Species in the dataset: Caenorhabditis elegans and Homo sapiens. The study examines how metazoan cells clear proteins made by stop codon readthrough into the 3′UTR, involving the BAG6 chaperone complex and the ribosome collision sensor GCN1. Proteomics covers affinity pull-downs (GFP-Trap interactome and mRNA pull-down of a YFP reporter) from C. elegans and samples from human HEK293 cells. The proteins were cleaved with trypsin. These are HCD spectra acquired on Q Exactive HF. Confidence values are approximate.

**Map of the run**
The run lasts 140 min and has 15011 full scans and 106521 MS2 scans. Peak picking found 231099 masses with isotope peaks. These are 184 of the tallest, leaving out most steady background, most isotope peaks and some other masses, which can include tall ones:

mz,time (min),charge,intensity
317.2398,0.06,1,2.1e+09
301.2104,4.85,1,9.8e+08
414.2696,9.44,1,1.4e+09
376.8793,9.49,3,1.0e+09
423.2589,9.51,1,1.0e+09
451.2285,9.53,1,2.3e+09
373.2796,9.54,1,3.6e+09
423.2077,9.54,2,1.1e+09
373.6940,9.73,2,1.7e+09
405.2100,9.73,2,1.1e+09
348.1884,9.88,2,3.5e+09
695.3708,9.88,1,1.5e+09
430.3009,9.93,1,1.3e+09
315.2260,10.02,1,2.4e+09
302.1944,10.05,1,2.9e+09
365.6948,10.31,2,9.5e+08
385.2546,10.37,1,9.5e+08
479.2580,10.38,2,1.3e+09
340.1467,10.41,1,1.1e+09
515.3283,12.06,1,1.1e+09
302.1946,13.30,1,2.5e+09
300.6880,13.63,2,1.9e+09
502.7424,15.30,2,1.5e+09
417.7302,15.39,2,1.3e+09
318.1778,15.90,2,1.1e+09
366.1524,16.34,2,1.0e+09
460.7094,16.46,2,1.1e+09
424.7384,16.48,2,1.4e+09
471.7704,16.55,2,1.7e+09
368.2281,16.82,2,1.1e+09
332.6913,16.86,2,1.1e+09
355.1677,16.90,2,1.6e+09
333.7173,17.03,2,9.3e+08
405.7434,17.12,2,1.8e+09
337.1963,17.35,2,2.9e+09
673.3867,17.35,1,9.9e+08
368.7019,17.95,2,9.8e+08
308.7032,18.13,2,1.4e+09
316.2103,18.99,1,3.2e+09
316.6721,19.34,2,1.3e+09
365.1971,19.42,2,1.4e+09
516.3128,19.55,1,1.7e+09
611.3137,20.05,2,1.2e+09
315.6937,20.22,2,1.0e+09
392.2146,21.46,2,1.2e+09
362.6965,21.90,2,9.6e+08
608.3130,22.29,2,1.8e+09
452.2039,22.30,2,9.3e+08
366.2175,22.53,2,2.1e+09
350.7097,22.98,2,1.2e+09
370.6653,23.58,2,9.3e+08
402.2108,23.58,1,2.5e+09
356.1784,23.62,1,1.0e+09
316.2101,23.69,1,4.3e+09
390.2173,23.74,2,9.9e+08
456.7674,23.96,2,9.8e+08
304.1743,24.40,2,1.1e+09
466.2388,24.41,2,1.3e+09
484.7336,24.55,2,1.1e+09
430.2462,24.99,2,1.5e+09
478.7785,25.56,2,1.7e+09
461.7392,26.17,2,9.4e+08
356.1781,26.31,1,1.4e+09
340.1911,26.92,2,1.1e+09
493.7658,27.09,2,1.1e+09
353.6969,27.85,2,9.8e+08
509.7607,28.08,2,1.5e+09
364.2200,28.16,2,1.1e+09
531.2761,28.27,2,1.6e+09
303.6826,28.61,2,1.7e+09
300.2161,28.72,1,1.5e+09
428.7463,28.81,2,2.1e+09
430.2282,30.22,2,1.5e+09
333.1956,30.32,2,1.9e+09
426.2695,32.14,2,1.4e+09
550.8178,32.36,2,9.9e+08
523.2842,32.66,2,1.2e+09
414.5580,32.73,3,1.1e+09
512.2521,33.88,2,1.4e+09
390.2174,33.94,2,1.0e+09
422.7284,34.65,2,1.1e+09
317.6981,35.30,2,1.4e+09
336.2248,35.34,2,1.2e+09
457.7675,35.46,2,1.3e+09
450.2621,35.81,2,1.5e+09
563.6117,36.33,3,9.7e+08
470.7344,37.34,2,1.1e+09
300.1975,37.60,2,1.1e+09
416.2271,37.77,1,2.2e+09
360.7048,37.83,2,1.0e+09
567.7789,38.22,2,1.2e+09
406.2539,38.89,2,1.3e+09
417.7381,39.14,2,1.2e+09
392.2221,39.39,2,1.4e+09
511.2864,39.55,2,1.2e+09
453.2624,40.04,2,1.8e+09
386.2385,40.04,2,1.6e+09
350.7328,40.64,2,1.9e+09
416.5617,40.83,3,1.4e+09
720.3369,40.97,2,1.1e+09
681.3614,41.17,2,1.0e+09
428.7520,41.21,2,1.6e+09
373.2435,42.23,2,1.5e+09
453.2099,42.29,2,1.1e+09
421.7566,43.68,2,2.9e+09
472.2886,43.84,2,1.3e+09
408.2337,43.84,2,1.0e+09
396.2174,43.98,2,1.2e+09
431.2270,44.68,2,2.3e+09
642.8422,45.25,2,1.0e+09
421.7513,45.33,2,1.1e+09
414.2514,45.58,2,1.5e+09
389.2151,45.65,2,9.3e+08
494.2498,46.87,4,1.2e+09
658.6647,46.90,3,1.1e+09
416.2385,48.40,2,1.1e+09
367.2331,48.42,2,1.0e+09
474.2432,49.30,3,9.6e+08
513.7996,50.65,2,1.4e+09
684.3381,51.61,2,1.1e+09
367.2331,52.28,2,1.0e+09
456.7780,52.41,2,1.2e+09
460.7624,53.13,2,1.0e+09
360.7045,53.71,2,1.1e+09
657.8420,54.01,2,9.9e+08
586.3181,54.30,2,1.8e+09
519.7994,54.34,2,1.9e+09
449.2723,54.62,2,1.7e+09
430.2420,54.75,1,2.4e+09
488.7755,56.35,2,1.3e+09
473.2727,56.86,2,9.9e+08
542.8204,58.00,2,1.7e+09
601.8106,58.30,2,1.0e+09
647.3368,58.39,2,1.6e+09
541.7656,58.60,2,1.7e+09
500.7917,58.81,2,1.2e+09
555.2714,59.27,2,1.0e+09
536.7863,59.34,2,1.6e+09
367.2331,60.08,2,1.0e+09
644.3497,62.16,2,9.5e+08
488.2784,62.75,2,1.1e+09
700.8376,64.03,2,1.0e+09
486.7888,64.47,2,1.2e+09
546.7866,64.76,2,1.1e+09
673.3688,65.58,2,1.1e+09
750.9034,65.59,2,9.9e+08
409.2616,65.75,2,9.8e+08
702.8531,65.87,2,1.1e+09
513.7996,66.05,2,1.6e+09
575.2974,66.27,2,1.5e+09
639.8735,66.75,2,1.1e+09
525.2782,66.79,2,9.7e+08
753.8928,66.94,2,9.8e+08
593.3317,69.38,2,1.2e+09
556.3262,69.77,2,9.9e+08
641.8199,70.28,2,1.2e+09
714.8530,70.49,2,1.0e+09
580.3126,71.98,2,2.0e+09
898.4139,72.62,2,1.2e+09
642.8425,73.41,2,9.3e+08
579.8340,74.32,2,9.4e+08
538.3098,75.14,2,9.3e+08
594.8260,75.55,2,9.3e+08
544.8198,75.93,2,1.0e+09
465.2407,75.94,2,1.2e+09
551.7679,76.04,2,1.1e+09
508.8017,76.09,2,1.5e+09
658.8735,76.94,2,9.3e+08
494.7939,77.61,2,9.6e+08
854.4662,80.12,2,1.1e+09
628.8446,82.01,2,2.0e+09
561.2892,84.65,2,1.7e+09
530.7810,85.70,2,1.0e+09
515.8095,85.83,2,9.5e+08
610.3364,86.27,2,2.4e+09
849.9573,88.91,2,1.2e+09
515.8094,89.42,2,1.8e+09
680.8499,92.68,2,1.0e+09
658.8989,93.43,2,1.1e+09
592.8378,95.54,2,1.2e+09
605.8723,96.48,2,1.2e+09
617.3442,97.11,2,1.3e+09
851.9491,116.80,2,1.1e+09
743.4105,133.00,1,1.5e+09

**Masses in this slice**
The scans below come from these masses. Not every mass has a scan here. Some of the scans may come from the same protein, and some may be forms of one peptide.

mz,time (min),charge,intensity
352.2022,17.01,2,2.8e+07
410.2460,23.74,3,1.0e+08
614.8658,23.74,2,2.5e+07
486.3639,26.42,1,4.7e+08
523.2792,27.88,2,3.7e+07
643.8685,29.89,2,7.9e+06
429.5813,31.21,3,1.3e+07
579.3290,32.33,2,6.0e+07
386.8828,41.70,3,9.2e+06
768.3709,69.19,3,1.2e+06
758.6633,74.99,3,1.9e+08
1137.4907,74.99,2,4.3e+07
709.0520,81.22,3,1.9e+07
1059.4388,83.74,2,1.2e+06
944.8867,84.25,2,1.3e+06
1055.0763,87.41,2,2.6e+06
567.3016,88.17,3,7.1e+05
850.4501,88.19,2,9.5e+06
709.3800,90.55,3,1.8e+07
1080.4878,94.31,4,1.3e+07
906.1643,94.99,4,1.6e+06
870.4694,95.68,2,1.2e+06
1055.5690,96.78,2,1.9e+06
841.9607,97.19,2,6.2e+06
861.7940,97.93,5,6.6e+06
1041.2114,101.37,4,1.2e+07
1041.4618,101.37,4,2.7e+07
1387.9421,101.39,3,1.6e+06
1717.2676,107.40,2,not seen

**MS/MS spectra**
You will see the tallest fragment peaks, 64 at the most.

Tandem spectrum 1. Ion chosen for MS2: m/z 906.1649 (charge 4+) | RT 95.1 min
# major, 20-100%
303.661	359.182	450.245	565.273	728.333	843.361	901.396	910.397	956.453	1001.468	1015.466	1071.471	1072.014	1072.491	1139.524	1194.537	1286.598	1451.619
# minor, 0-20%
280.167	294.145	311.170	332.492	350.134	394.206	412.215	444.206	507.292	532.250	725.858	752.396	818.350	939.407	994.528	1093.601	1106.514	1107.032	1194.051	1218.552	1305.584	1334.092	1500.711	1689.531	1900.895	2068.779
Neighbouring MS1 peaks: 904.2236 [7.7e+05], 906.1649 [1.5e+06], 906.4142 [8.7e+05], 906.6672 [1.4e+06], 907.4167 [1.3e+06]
Sequences that fit:
- RSAAEM(diox)YGSVTEHPSPSPLLSSSFDLDYDFQR (long shot)
Source protein: Heterogeneous nuclear ribonucleoproteins C1/C2 (HNRNPC, P07910, Homo sapiens), if the peptide is right
Labelled peaks:
ion	m/z
internal SFD	350.134
y3	450.245
y4	565.273
y5	728.333
b15++	818.350
y6	843.361
b17-H2O++	901.396
b17++	910.397
y7	956.453
b19++	1015.466
y8	1071.471
b20++	1072.014
b21-H2O++	1106.514
b23-NH3++	1194.051
y9	1218.552
y10	1305.584
b13	1451.619

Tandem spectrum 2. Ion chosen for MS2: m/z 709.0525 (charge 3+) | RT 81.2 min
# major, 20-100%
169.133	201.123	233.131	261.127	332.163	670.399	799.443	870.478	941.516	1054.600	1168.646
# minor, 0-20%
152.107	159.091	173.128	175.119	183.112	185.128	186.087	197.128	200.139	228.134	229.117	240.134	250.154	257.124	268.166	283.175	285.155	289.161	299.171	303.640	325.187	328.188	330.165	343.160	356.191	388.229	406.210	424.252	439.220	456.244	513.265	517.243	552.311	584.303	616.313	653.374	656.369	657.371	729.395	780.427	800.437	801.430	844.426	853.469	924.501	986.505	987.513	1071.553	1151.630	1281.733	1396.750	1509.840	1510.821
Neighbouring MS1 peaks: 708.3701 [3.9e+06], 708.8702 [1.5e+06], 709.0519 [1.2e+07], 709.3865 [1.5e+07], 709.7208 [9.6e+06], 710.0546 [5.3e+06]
Sequences that fit:
- M(ox)IAGQVLDINLAAEPK(cam)VNR (likely)
Source protein: Heterogeneous nuclear ribonucleoproteins C1/C2 (HNRNPC, P07910, Homo sapiens), if the peptide is right
Labelled peaks:
ion	m/z
y1	175.119
internal IA	185.128
internal GQ	186.087
b2-CH4SO	197.128
internal QV-CO	200.139
internal LD-CO	201.123
internal QV	228.134
internal LD	229.117
a2	233.131
internal AGQ	257.124
b2	261.127
b3-CH4SO	268.166
internal PK(cam)	283.175
internal GQV	285.155
y2	289.161
internal NLA	299.171
b4-CH4SO	325.187
internal VLD	328.188
b3	332.163
internal DIN	343.160
internal AGQV	356.191
y3	388.229
internal QVLD	456.244
b5	517.243
b6-CH4SO	552.311
b6	616.313
y5-NH3	653.374
y5	670.399
b7	729.395
b8-CH4SO	780.427
y6	799.443
b8	844.426
y7	870.478
y8	941.516
y9	1054.600
b10	1071.553
y10	1168.646
y11	1281.733
y12	1396.750
y13	1509.840

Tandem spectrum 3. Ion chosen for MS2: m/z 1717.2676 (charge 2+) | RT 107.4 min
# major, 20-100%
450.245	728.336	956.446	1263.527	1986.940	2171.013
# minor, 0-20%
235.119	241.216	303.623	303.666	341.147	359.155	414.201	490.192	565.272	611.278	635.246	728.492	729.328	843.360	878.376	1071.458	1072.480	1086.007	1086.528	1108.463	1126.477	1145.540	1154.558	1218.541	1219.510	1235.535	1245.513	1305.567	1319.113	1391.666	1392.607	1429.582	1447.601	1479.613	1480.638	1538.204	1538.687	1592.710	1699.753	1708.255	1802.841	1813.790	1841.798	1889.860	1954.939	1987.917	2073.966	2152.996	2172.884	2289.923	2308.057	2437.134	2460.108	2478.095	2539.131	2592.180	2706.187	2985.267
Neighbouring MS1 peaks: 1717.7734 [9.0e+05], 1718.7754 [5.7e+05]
Sequences that fit:
- SAAEMYGSVTEHPSPSPLLSSSFDLDYDFQR (very likely)
Source protein: Heterogeneous nuclear ribonucleoproteins C1/C2 (HNRNPC, P07910, Homo sapiens)
Labelled peaks:
ion	m/z
internal HP	235.119
b4-H2O	341.147
b4	359.155
y3	450.245
b5	490.192
y4	565.272
b6-H2O	635.246
y5	728.336
y6	843.360
b9-H2O	878.376
y7	956.446
y8	1071.458
y19++	1086.007
b11-H2O	1108.463
b11	1126.477
y20-H2O++	1145.540
y20++	1154.558
y9	1218.541
a12	1235.535
b12-H2O	1245.513
b12	1263.527
y10	1305.567
y23++	1319.113
y11	1392.607
b14-H2O	1429.582
b14	1447.601
y12	1479.613
y27++	1538.204
y13	1592.710
prec-H2O++	1708.255
y15	1802.841
y16	1889.860
b19	1954.939
y17	1986.940
y18	2073.966
y19-H2O	2152.996
y19	2171.013
y20	2308.057
y21	2437.134
b24-H2O	2460.108
b24	2478.095
b26	2706.187

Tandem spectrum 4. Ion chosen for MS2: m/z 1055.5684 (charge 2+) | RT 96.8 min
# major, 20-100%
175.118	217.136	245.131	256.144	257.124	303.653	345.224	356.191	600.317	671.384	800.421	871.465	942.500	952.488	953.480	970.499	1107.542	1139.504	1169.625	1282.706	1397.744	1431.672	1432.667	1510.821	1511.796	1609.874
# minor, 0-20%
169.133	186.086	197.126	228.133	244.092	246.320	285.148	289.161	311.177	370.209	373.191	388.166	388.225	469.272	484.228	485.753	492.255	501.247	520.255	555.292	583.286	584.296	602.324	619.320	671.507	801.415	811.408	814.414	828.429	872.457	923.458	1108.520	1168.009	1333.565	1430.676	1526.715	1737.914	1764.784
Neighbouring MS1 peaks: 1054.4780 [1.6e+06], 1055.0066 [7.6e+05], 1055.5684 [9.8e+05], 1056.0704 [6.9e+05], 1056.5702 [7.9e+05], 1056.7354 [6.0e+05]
Sequences that fit:
- MIAGQVLDINLAAEPK(cm)VNR (likely)
Source protein: Heterogeneous nuclear ribonucleoproteins C1/C2 (HNRNPC, P07910, Homo sapiens), if the peptide is right
Labelled peaks:
ion	m/z
y1	175.118
internal GQ	186.086
a2	217.136
internal QV	228.133
b2	245.131
internal AGQ	257.124
y2	289.161
internal AGQV	356.191
internal IAGQ	370.209
b4	373.191
y3	388.225
b5-NH3	484.228
b5	501.247
b6-NH3	583.286
b6	600.317
y5	671.384
y6	800.421
b8-NH3	811.408
b8	828.429
y7	871.465
y8	942.500
y10	1169.625
y11	1282.706
y12	1397.744
y13	1510.821
y14	1609.874

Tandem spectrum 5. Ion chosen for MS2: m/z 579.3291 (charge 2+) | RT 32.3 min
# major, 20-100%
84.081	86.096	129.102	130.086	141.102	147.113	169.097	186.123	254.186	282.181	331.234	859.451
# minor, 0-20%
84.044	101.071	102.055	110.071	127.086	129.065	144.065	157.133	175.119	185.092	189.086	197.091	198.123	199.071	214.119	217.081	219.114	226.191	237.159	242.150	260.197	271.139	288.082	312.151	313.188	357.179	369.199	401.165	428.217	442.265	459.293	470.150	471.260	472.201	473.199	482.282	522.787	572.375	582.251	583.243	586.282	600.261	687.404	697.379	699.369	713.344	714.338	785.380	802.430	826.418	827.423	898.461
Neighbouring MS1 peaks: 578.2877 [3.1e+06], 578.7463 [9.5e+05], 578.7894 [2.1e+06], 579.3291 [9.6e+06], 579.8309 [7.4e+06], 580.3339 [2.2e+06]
Sequences that fit:
- LK(cam)GDDLQAIK (likely)
Source protein: Heterogeneous nuclear ribonucleoproteins C1/C2 (HNRNPC, P07910, Homo sapiens) (or a close relative), if the peptide is right
Labelled peaks:
ion	m/z
imm(Q-NH3)	84.044
imm(K-NH3)	84.081
imm(L/I)	86.096
imm(Q)	101.071
y1-H2O	129.102
y1-NH3	130.086
y1	147.113
internal LQ	242.150
y2	260.197
b2-NH3	282.181
internal GDD	288.082
internal LQA	313.188
y3	331.234
internal DLQ	357.179
internal GDDL	401.165
y4-NH3	442.265
y4	459.293
b4	471.260
internal DDLQ	472.201
internal K(cam)GDD	473.199
y9++	522.787
y5	572.375
b5	586.282
y6	687.404
b6	699.369
y7	802.430
b7	827.423
y8	859.451
b8	898.461

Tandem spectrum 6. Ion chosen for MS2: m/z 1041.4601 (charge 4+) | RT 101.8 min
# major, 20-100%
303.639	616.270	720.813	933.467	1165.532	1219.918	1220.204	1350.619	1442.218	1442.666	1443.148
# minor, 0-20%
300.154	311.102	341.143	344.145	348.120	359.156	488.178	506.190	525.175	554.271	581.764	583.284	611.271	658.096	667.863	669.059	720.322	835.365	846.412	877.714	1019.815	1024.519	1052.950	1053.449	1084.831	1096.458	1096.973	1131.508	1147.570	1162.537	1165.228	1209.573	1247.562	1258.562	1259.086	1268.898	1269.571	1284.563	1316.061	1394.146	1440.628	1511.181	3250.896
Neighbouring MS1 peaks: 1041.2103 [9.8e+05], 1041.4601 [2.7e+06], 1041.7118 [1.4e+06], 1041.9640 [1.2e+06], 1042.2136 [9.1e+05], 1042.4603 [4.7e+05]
Sequences that fit: not identified

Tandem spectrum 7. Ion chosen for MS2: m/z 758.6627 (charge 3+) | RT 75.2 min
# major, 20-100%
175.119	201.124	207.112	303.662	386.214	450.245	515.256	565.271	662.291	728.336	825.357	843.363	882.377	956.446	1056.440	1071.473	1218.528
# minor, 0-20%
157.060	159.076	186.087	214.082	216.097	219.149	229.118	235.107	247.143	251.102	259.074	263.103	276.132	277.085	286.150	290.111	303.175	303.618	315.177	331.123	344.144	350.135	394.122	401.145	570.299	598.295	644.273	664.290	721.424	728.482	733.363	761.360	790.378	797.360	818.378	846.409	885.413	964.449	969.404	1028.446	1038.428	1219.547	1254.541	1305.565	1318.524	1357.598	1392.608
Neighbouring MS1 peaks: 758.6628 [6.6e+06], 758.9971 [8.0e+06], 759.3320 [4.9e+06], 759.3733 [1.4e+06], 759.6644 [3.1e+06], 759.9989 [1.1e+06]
Sequences that fit:
- RSAAEM(ox)YGSSFDLDYDFQR (near certain)
Source protein: a variant or close relative of Heterogeneous nuclear ribonucleoproteins C1/C2 (HNRNPC, P07910, Homo sapiens)
Labelled peaks:
ion	m/z
internal SA	159.076
y1	175.119
internal DL-CO	201.124
internal SF-CO	207.112
internal DL	229.118
internal SF	235.107
internal EM(ox)-H2O	259.074
internal FD	263.103
internal FQ	276.132
internal EM(ox)	277.085
y2-NH3	286.150
y2	303.175
b3	315.177
internal DLD	344.144
internal SFD	350.135
b4	386.214
internal DYD	394.122
y3	450.245
b5	515.256
y4	565.271
b6-CH4SO	598.295
b6	662.291
y5	728.336
b7-CH4SO	761.360
a7	797.360
b8-CH4SO	818.378
b7	825.357
y6	843.363
b8	882.377
y7	956.446
b9	969.404
a10	1028.446
b10-H2O	1038.428
b10	1056.440
y8	1071.473
b12-CH4SO	1254.541
y10	1305.565
b12	1318.524
y11	1392.608

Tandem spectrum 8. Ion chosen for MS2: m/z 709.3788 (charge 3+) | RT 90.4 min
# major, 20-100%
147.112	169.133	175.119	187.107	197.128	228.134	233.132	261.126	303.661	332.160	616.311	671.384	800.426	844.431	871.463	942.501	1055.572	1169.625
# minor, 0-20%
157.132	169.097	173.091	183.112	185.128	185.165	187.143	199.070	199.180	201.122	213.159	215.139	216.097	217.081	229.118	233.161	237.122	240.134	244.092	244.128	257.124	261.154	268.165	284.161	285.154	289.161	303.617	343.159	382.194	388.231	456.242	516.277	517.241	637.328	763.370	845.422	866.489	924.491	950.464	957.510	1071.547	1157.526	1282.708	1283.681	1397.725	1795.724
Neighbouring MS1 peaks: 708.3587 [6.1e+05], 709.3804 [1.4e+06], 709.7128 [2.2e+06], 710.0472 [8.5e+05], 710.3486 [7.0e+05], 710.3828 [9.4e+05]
Sequences that fit:
- M(ox)IAGQVLDINLAAEPK(cm)VNR (likely)
Source protein: Heterogeneous nuclear ribonucleoproteins C1/C2 (HNRNPC, P07910, Homo sapiens), if the peptide is right
Labelled peaks:
ion	m/z
internal IA-CO	157.132
y1	175.119
internal IA	185.128
internal VL-CO	185.165
b2-CH4SO	197.128
internal LD-CO	201.122
internal VL	213.159
internal QV	228.134
internal LD	229.118
a2	233.132
internal AGQ	257.124
b2	261.126
b3-CH4SO	268.165
internal PK(cm)	284.161
internal GQV	285.154
y2	289.161
b3	332.160
internal DIN	343.159
y3	388.231
internal QVLD	456.242
b5	517.241
b6	616.311
y5	671.384
y6	800.426
b8	844.431
y7	871.463
y8-H2O	924.491
y8	942.501
b9	957.510
y9	1055.572
b10	1071.547
y10	1169.625
y11	1282.708
y12	1397.725

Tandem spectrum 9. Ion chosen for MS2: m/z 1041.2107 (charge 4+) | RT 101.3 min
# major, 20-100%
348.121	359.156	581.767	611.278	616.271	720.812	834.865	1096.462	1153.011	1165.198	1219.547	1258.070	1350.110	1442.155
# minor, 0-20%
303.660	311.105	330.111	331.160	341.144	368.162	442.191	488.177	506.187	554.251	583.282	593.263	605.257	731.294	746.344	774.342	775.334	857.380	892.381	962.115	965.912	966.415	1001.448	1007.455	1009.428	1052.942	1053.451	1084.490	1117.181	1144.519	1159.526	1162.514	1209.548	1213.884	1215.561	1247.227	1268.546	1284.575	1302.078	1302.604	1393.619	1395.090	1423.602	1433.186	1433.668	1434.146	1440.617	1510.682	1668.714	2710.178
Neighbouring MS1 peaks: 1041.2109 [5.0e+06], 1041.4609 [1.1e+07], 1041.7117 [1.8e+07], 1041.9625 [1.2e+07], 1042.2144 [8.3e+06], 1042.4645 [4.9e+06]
Sequences that fit:
- SAAEM(ox)YGSVTEHPSPSPLLSSSFDLDYDFQRDYYDR (near certain)
Source protein: Heterogeneous nuclear ribonucleoproteins C1/C2 (HNRNPC, P07910, Homo sapiens)
Labelled peaks:
ion	m/z
internal M(ox)Y	311.105
internal AEM(ox)-H2O	330.111
a4	331.160
b4-H2O	341.144
internal AEM(ox)	348.121
b4	359.156
b5-CH4SO	442.191
b5-H2O	488.177
b5	506.187
y8++	581.767
b6-CH4SO	605.257
y4	616.271
y10++	720.812
y5	731.294
y12++	834.865
y13++	892.381
y14++	965.912
y14++ M+1	966.415
y25+++	1007.455
y15++	1009.428
y16++	1052.942
y16++ M+1	1053.451
y17++	1096.462
y28+++	1117.181
b31+++	1144.519
y18++	1153.011
y8	1162.514
y30+++	1165.198
y19++	1209.548
y31+++	1219.547
y20++	1258.070
y32+++	1268.546
y22++	1350.110
y23++	1393.619
y10-NH3	1423.602
b27-H2O++	1434.146
y10	1440.617
y24++	1442.155
y25++	1510.682
y12	1668.714

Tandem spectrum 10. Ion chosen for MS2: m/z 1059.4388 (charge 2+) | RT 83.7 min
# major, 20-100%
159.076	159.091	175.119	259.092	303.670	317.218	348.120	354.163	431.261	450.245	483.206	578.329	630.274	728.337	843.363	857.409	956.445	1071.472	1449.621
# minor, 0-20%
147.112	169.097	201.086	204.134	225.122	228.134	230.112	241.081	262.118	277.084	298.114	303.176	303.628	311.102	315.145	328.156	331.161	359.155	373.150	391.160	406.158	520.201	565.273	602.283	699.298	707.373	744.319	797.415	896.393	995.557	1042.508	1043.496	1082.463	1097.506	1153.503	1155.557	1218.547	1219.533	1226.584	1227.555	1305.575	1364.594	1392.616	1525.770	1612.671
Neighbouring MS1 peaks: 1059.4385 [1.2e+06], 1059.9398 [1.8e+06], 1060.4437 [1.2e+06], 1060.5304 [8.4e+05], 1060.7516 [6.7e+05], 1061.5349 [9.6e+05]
Relative to scan 7, this peptide measures about 156.10 Da lighter. Shared peaks include scan 7's y3, y4, y5, y6, y7, y8, y10 and y11. Shifted by that mass: scan 7's b3 to 159.076 (b2 here), b4 to 230.112 (b3 here), b5 to 359.155 (b4 here).
Sequences that fit:
- SAAEM(ox)YGSSFDLDYDFQR (near certain)
Source protein: a variant or close relative of Heterogeneous nuclear ribonucleoproteins C1/C2 (HNRNPC, P07910, Homo sapiens)
Labelled peaks:
ion	m/z
b2	159.076
y1	175.119
b3	230.112
y2	303.176
a4	331.161
internal AEM(ox)	348.120
b4	359.155
internal DFQ	391.160
y3	450.245
y4	565.273
y5	728.337
y6	843.363
y7	956.445
y8	1071.472
y9	1218.547
y10	1305.575
y11	1392.616
y12	1449.621
y13	1612.671

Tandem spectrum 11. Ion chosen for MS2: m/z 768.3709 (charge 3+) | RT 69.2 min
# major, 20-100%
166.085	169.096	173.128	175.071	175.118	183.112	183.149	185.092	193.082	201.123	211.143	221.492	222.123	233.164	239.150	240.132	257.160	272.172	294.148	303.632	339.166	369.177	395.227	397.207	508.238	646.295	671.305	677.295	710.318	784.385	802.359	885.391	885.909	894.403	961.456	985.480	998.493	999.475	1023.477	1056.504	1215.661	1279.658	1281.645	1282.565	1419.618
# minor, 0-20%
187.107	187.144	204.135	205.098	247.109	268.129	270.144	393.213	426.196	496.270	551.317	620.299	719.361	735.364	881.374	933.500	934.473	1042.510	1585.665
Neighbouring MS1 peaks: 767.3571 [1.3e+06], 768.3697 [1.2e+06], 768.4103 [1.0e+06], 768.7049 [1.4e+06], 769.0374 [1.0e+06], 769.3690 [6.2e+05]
Sequences that fit:
- RSAAEMYGSVTEHPSPSPLLSS (very likely)
Source protein: Heterogeneous nuclear ribonucleoproteins C1/C2 (HNRNPC, P07910, Homo sapiens)
Labelled peaks:
ion	m/z
y2-H2O	175.071
y2	193.082
internal PSPS	369.177
internal PSPL	395.227
b6	646.295
b13++	710.318
y14++	719.361
b15++	802.359
b17-H2O++	885.391
b17++	894.403
b19++	999.475
b12	1282.565
b13	1419.618

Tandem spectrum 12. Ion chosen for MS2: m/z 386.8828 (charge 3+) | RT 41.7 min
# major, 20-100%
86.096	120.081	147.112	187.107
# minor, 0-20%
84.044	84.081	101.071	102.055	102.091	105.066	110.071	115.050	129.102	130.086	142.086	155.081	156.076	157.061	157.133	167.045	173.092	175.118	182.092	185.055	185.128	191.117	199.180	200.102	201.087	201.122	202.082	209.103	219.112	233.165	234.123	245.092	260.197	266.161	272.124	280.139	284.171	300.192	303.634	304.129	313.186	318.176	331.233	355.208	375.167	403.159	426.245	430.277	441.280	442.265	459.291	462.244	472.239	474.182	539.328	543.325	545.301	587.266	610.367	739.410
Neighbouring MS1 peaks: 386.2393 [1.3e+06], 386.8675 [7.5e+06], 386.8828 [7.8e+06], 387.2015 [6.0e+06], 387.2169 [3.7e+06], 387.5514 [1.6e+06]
Sequences that fit:
- LK(cm)GDDLQAIK (likely)
Source protein: Heterogeneous nuclear ribonucleoproteins C1/C2 (HNRNPC, P07910, Homo sapiens) (or a close relative), if the peptide is right
Labelled peaks:
ion	m/z
imm(Q-NH3)	84.044
imm(K-NH3)	84.081
imm(L/I)	86.096
imm(Q)	101.071
y1-H2O	129.102
y1-NH3	130.086
b2-NH3++	142.086
y1	147.112
y2	260.197
b2	300.192
internal LQA	313.186
y3	331.233
y4-H2O	441.280
y4-NH3	442.265
y4	459.291
b4	472.239
internal K(cm)GDD	474.182
b5	587.266

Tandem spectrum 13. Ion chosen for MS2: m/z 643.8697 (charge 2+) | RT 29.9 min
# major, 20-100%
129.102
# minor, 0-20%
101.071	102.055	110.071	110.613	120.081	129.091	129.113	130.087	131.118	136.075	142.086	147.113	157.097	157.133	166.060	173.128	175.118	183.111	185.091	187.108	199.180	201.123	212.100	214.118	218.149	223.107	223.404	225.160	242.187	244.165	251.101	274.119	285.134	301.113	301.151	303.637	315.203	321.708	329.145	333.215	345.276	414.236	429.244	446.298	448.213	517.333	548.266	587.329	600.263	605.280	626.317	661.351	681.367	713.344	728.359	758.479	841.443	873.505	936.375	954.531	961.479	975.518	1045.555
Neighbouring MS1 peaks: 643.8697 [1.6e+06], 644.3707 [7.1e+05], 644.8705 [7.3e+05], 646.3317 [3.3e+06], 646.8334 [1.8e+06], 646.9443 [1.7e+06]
Sequences that fit:
- LKGDDLQAIK(cm)K (likely)
Source protein: Heterogeneous nuclear ribonucleoproteins C1/C2 (HNRNPC, P07910, Homo sapiens), if the peptide is right
Labelled peaks:
ion	m/z
imm(Q)	101.071
y1-H2O	129.102
y1-NH3	130.087
y1	147.113
b2-NH3	225.160
b2	242.187
internal KGD	301.151
y2-H2O	315.203
y2	333.215
b4	414.236
y3	446.298
y4	517.333
y10++	587.329
y6	758.479
b8	841.443
y7	873.505
b9	954.531
y9	1045.555

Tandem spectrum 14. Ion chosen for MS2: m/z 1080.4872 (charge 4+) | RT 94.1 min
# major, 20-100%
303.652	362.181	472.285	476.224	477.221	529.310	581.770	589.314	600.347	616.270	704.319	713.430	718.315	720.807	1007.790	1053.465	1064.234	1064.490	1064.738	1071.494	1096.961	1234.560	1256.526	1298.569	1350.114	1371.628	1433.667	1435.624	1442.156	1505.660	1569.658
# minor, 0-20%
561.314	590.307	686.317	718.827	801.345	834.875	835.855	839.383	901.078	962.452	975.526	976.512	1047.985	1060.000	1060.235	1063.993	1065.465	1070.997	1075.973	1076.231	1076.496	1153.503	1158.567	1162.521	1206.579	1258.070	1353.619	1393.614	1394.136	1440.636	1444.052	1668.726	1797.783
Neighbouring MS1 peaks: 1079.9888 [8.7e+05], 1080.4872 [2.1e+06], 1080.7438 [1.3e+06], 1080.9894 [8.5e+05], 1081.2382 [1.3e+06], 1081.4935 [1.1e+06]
Sequences that fit:
- RSAAEM(ox)YGSVTEHPSPSPLLSSSFDLDYDFQRDYYDR isolated at M+1 (very likely)
Source protein: Heterogeneous nuclear ribonucleoproteins C1/C2 (HNRNPC, P07910, Homo sapiens)
Labelled peaks:
ion	m/z
y8++	581.770
y4	616.270
b13++	718.315
y10++	720.807
b15-H2O++	801.345
y12++	834.875
b20++	1063.993
prec-CH4SO++++	1064.234
prec-CH4SO++++ M+1	1064.490
prec-CH4SO++++ M+2	1064.738
prec-NH3++++	1075.973
prec-NH3++++ M+1	1076.231
y8	1162.521
b12-CH4SO	1234.560
y20++	1258.070
b12	1298.569
y22++	1350.114
b13-CH4SO	1371.628
y23++	1393.614
y24-NH3++	1433.667
b13	1435.624
y10	1440.636
y24++	1442.156
y12	1668.726

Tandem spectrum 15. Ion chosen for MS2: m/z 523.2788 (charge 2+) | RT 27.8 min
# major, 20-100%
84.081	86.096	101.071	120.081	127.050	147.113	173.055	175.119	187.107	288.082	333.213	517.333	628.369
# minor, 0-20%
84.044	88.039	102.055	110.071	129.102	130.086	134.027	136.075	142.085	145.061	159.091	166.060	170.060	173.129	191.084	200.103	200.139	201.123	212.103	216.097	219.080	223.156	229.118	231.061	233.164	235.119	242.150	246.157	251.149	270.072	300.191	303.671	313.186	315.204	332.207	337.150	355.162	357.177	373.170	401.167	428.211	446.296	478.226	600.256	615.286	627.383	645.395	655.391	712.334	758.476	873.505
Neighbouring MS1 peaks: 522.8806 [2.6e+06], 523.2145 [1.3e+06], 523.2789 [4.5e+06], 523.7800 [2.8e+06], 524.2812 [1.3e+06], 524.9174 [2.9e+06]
Sequences that fit:
- GDDLQAIK(cm)K (likely)
Source protein: Heterogeneous nuclear ribonucleoproteins C1/C2 (HNRNPC, P07910, Homo sapiens), if the peptide is right
Labelled peaks:
ion	m/z
imm(Q-NH3)	84.044
imm(K-NH3)	84.081
imm(L/I)	86.096
imm(D)	88.039
imm(Q)	101.071
y1-H2O	129.102
y1-NH3	130.086
a2	145.061
y1	147.113
b2	173.055
internal QA	200.103
internal DL-CO	201.123
internal DL	229.118
internal DD	231.061
internal LQ	242.150
b3-H2O	270.072
b3	288.082
internal IK(cm)	300.191
internal LQA	313.186
y2-H2O	315.204
y2	333.213
internal DLQ	357.177
a4	373.170
b4	401.167
internal DLQA	428.211
y3	446.296
y4	517.333
b6	600.256
y5-NH3	628.369
y5	645.395
y6	758.476
y7	873.505

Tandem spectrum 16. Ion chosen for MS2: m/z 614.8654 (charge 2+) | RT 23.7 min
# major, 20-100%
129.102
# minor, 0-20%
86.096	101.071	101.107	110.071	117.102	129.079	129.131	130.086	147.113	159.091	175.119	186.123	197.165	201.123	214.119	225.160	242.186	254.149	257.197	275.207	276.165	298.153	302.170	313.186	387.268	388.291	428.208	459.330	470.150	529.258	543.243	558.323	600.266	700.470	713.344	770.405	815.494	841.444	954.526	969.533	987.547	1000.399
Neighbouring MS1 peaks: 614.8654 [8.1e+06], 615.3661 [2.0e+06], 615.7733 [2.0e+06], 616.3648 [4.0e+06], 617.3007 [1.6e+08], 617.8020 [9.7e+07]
Sequences that fit:
- LKGDDLQAIKK (near certain)
Source protein: Heterogeneous nuclear ribonucleoproteins C1/C2 (HNRNPC, P07910, Homo sapiens)
Labelled peaks:
ion	m/z
imm(L/I)	86.096
imm(Q)	101.071
imm(K)	101.107
y1-H2O	129.102
y1-NH3	130.086
y1	147.113
b2-NH3	225.160
b2	242.186
y2-H2O	257.197
y2	275.207
internal LQA	313.186
y3	388.291
y4	459.330
b5	529.258
y10++	558.323
y6	700.470
b7	770.405
y7	815.494
b8	841.444
b9	954.526
y9-H2O	969.533
y9	987.547

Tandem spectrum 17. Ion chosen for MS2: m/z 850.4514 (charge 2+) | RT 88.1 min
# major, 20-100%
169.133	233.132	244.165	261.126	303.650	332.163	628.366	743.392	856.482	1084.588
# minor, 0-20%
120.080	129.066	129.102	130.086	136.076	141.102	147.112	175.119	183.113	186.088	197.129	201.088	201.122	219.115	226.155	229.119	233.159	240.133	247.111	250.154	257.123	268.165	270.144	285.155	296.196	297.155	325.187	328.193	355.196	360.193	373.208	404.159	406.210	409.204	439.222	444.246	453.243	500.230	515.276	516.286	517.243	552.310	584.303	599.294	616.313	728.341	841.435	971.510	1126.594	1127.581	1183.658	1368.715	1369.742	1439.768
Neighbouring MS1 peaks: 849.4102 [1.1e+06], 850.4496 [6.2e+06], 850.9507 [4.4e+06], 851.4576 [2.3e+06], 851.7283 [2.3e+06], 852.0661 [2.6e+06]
Sequences that fit:
- M(ox)IAGQVLDIN(deam)LAAEPK (near certain)
Source protein: Heterogeneous nuclear ribonucleoproteins C1/C2 (HNRNPC, P07910, Homo sapiens)
Labelled peaks:
ion	m/z
internal AG	129.066
y1-H2O	129.102
y1-NH3	130.086
y1	147.112
internal GQ	186.088
b2-CH4SO	197.129
internal AE	201.088
internal LD-CO	201.122
y2-H2O	226.155
internal LD	229.119
a2	233.132
y2	244.165
internal AGQ	257.123
b2	261.126
b3-CH4SO	268.165
internal GQV	285.155
b4-CH4SO	325.187
b3	332.163
y3-H2O	355.196
y3	373.208
y4	444.246
b5-CH4SO	453.243
y5	515.276
b5	517.243
b6-CH4SO	552.310
b6	616.313
y6	628.366
y7	743.392
prec-H2O++	841.435
y8	856.482
y9	971.510
y10	1084.588
y11	1183.658
y14	1439.768

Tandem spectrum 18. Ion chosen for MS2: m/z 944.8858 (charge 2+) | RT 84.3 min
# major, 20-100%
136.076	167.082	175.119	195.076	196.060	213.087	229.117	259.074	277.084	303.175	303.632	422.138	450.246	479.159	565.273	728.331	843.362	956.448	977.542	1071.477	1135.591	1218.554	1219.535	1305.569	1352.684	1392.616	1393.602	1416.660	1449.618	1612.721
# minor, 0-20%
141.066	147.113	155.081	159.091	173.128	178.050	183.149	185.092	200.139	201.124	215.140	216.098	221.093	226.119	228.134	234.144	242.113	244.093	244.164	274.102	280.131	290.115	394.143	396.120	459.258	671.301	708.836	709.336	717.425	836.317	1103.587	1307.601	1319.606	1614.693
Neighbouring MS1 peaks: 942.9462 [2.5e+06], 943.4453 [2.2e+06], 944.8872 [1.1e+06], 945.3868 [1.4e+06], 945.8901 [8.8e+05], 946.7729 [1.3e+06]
Relative to scan 10, this peptide measures about 229.11 Da lighter. The peaks in common include that scan's y5, y6, y7, y8, y9, y10, y11 and y12.
Sequences that fit:
- EM(ox)YGSSFDLDYDFQR (near certain)
Source protein: a variant or close relative of Heterogeneous nuclear ribonucleoproteins C1/C2 (HNRNPC, P07910, Homo sapiens)
Labelled peaks:
ion	m/z
imm(Y)	136.076
y1	175.119
internal DL-CO	201.124
b2-CH4SO	213.087
internal YG	221.093
internal DL	229.117
b2-H2O	259.074
b2	277.084
y2	303.175
b3-H2O	422.138
y3	450.246
b4-H2O	479.159
y4	565.273
y5	728.331
y6	843.362
y7	956.448
y8	1071.477
y9	1218.554
y10	1305.569
y11	1392.616
y12	1449.618
y13	1612.721

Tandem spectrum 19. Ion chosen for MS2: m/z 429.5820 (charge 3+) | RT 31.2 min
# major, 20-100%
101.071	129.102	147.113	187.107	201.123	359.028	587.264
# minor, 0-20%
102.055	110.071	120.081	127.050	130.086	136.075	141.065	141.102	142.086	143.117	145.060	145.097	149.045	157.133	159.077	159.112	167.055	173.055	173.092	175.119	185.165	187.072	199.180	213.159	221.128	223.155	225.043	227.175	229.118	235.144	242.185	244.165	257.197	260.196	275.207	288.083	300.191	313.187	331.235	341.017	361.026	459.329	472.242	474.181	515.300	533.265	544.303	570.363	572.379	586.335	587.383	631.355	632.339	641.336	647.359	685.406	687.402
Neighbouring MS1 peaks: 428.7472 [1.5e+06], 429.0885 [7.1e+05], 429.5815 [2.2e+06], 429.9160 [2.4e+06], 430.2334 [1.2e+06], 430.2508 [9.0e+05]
Relative to scan 16, this peptide measures about 58.01 Da heavier. The peaks in common include that scan's y1, y2 and y4. Shifted by that mass: that scan's b2 to 300.191, b5 to 587.264.
Sequences that fit:
- LK(cm)GDDLQAIKK (likely)
Source protein: Heterogeneous nuclear ribonucleoproteins C1/C2 (HNRNPC, P07910, Homo sapiens), if the peptide is right
Labelled peaks:
ion	m/z
imm(Q)	101.071
y1-H2O	129.102
y1-NH3	130.086
b2-NH3++	142.086
y1	147.113
y2-H2O	257.197
y2	275.207
b2	300.191
y4	459.329
b4	472.242
y5-NH3	570.363
b5	587.264
y5	587.383

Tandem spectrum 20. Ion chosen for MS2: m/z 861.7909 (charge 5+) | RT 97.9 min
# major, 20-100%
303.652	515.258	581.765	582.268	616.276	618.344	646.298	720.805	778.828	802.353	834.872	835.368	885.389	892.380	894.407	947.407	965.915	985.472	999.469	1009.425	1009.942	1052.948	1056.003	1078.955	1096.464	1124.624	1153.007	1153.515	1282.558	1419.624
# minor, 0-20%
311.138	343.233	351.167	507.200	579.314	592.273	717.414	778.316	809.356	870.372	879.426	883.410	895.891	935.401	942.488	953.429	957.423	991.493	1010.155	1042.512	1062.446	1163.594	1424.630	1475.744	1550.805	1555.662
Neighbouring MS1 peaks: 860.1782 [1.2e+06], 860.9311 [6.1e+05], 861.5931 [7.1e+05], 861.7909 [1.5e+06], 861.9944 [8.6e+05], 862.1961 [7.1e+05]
Sequences that fit:
- RSAAEMYGSVTEHPSPSPLLSSSFDLDYDFQRDYYDR isolated at M+3 (near certain)
Source protein: Heterogeneous nuclear ribonucleoproteins C1/C2 (HNRNPC, P07910, Homo sapiens)
Labelled peaks:
ion	m/z
b5	515.258
internal PSPSPL	579.314
y8++	581.765
y8++ M+1	582.268
y4	616.276
b6	646.298
y10++	720.805
y11++	778.316
b15++	802.353
b7	809.356
y12++	834.872
y12++ M+1	835.368
y6-NH3	870.372
b17-H2O++	885.389
y13++	892.380
b17++	894.407
b9-H2O	935.401
b9	953.429
y14++	965.915
b19++	999.469
y15++	1009.425
y16++	1052.948
b20++	1056.003
y17++	1096.464
y18++	1153.007
b11	1153.515
b12	1282.558
b13	1419.624
y11	1555.662

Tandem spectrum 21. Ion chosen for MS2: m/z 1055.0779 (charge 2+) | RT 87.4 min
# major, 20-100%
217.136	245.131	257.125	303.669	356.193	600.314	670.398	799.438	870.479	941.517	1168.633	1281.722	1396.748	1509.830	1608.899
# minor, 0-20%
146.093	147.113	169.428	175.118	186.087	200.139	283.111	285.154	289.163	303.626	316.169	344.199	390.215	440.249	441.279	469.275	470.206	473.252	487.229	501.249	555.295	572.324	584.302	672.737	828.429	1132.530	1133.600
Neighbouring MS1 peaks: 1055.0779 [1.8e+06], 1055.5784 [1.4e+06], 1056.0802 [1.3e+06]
Sequences that fit:
- MIAGQVLDINLAAEPK(cam)VNR (likely)
Source protein: Heterogeneous nuclear ribonucleoproteins C1/C2 (HNRNPC, P07910, Homo sapiens), if the peptide is right
Labelled peaks:
ion	m/z
y1	175.118
internal GQ	186.087
a2	217.136
b2	245.131
internal AGQ	257.125
internal GQV	285.154
y2	289.163
b3	316.169
internal AGQV	356.193
a5	473.252
b5	501.249
a6	572.324
b6	600.314
y5	670.398
y6	799.438
b8	828.429
y7	870.479
b9	941.517
b11	1168.633
y11	1281.722
y12	1396.748
y13	1509.830
y14	1608.899

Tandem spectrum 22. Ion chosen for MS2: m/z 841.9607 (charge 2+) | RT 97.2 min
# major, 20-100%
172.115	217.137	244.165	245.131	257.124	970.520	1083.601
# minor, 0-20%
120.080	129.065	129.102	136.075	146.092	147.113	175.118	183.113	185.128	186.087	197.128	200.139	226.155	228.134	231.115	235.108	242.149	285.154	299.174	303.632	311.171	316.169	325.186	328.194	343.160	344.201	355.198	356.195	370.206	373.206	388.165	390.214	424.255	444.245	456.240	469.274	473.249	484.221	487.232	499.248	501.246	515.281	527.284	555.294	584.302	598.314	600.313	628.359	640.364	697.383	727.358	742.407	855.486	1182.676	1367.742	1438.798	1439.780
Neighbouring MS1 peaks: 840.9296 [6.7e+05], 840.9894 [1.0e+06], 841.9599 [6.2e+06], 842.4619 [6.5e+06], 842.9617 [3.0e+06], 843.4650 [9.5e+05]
Compared with scan 17, the neutral mass is about 16.98 Da lighter. The peaks in common include that scan's y1, y2, y3, y4, y5 and y6.
Sequences that fit:
- MIAGQVLDINLAAEPK (near certain)
Source protein: Heterogeneous nuclear ribonucleoproteins C1/C2 (HNRNPC, P07910, Homo sapiens)
Labelled peaks:
ion	m/z
internal AG	129.065
y1-H2O	129.102
y1	147.113
internal IA	185.128
internal GQ	186.087
internal QV-CO	200.139
a2	217.137
y2-H2O	226.155
internal QV	228.134
internal IAG	242.149
y2	244.165
b2	245.131
internal AGQ	257.124
internal GQV	285.154
b3	316.169
internal DIN	343.160
y3-H2O	355.198
internal IAGQ	370.206
y3	373.206
y4	444.245
b5-NH3	484.221
b5	501.246
y5	515.281
b6	600.313
y6	628.359
y7	742.407
y8	855.486
y9	970.520
y10	1083.601
y11	1182.676
y13	1367.742
y14	1438.798
b14	1439.780

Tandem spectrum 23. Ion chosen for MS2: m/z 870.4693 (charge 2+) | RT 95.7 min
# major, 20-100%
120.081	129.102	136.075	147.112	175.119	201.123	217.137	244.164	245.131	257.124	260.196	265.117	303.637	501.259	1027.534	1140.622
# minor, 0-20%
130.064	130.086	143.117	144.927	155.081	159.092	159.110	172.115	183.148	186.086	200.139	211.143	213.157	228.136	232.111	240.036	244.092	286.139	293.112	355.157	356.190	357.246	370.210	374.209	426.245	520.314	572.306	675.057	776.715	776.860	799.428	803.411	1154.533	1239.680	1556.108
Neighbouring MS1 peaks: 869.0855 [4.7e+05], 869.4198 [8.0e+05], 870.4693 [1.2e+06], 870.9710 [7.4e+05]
Relative to scan 22, the neutral mass is about 57.02 Da heavier. Shared peaks include scan 22's b2, y1 and y2. Moved by the same mass: scan 22's y5 to 572.306, y7 to 799.428, y9 to 1027.534, y10 to 1140.622.
Sequences that fit:
- MIAGQVLDINLAAE(cam)PK (likely)
Source protein: Heterogeneous nuclear ribonucleoproteins C1/C2 (HNRNPC, P07910, Homo sapiens), if the peptide is right
Labelled peaks:
ion	m/z
y1-H2O	129.102
y1-NH3	130.086
y1	147.112
a2	217.137
y2	244.164
b2	245.131
internal AGQ	257.124
internal AE(cam)P	355.157
internal AGQV	356.190
internal IAGQ	370.210
y5	572.306
y7	799.428
y9	1027.534
y10	1140.622
b12	1239.680

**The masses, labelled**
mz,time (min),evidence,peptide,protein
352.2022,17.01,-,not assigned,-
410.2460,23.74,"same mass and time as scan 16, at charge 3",LKGDDLQAIKK,HNRNPC
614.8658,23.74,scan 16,LKGDDLQAIKK,HNRNPC
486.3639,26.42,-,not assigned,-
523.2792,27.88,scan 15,GDDLQAIK(cm)K (uncertain),"HNRNPC, if the peptide is right"
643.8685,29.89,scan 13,LKGDDLQAIK(cm)K (uncertain),"HNRNPC, if the peptide is right"
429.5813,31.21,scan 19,LK(cm)GDDLQAIKK (uncertain),"HNRNPC, if the peptide is right"
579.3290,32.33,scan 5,LK(cam)GDDLQAIK (uncertain),"HNRNPC (or a close relative), if the peptide is right"
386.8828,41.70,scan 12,LK(cm)GDDLQAIK (uncertain),"HNRNPC (or a close relative), if the peptide is right"
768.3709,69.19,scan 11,RSAAEMYGSVTEHPSPSPLLSS,HNRNPC
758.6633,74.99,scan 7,RSAAEM(ox)YGSSFDLDYDFQR,a variant or close relative of HNRNPC
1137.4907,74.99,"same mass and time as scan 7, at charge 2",RSAAEM(ox)YGSSFDLDYDFQR,a variant or close relative of HNRNPC
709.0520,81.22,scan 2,M(ox)IAGQVLDINLAAEPK(cam)VNR (uncertain),"HNRNPC, if the peptide is right"
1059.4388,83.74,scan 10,SAAEM(ox)YGSSFDLDYDFQR,a variant or close relative of HNRNPC
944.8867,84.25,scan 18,EM(ox)YGSSFDLDYDFQR,a variant or close relative of HNRNPC
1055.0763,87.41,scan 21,MIAGQVLDINLAAEPK(cam)VNR (uncertain),"HNRNPC, if the peptide is right"
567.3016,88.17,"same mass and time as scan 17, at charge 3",M(ox)IAGQVLDIN(deam)LAAEPK,HNRNPC
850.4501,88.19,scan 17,M(ox)IAGQVLDIN(deam)LAAEPK,HNRNPC
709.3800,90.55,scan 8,M(ox)IAGQVLDINLAAEPK(cm)VNR (uncertain),"HNRNPC, if the peptide is right"
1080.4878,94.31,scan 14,RSAAEM(ox)YGSVTEHPSPSPLLSSSFDLDYDFQRDYYDR isolated at M+1,HNRNPC
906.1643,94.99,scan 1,RSAAEM(diox)YGSVTEHPSPSPLLSSSFDLDYDFQR (only a guess),"HNRNPC, if the peptide is right"
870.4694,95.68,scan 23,MIAGQVLDINLAAE(cam)PK (uncertain),"HNRNPC, if the peptide is right"
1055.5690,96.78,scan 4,MIAGQVLDINLAAEPK(cm)VNR (uncertain),"HNRNPC, if the peptide is right"
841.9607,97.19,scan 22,MIAGQVLDINLAAEPK,HNRNPC
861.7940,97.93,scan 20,RSAAEMYGSVTEHPSPSPLLSSSFDLDYDFQRDYYDR isolated at M+3,HNRNPC
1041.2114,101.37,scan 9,SAAEM(ox)YGSVTEHPSPSPLLSSSFDLDYDFQRDYYDR,HNRNPC
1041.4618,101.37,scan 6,not assigned,-
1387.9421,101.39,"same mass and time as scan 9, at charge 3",SAAEM(ox)YGSVTEHPSPSPLLSSSFDLDYDFQRDYYDR,HNRNPC
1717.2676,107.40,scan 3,SAAEMYGSVTEHPSPSPLLSSSFDLDYDFQR,HNRNPC

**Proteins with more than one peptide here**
- Scans 3, 7, 9, 10, 11, 14, 16, 17, 18, 20 and 22: 9 peptides of Heterogeneous nuclear ribonucleoproteins C1/C2 (HNRNPC, P07910, Homo sapiens) or of its close relatives. Scans 1, 2, 4, 5, 8, 12, 13, 15, 19, 21 and 23 may belong here too.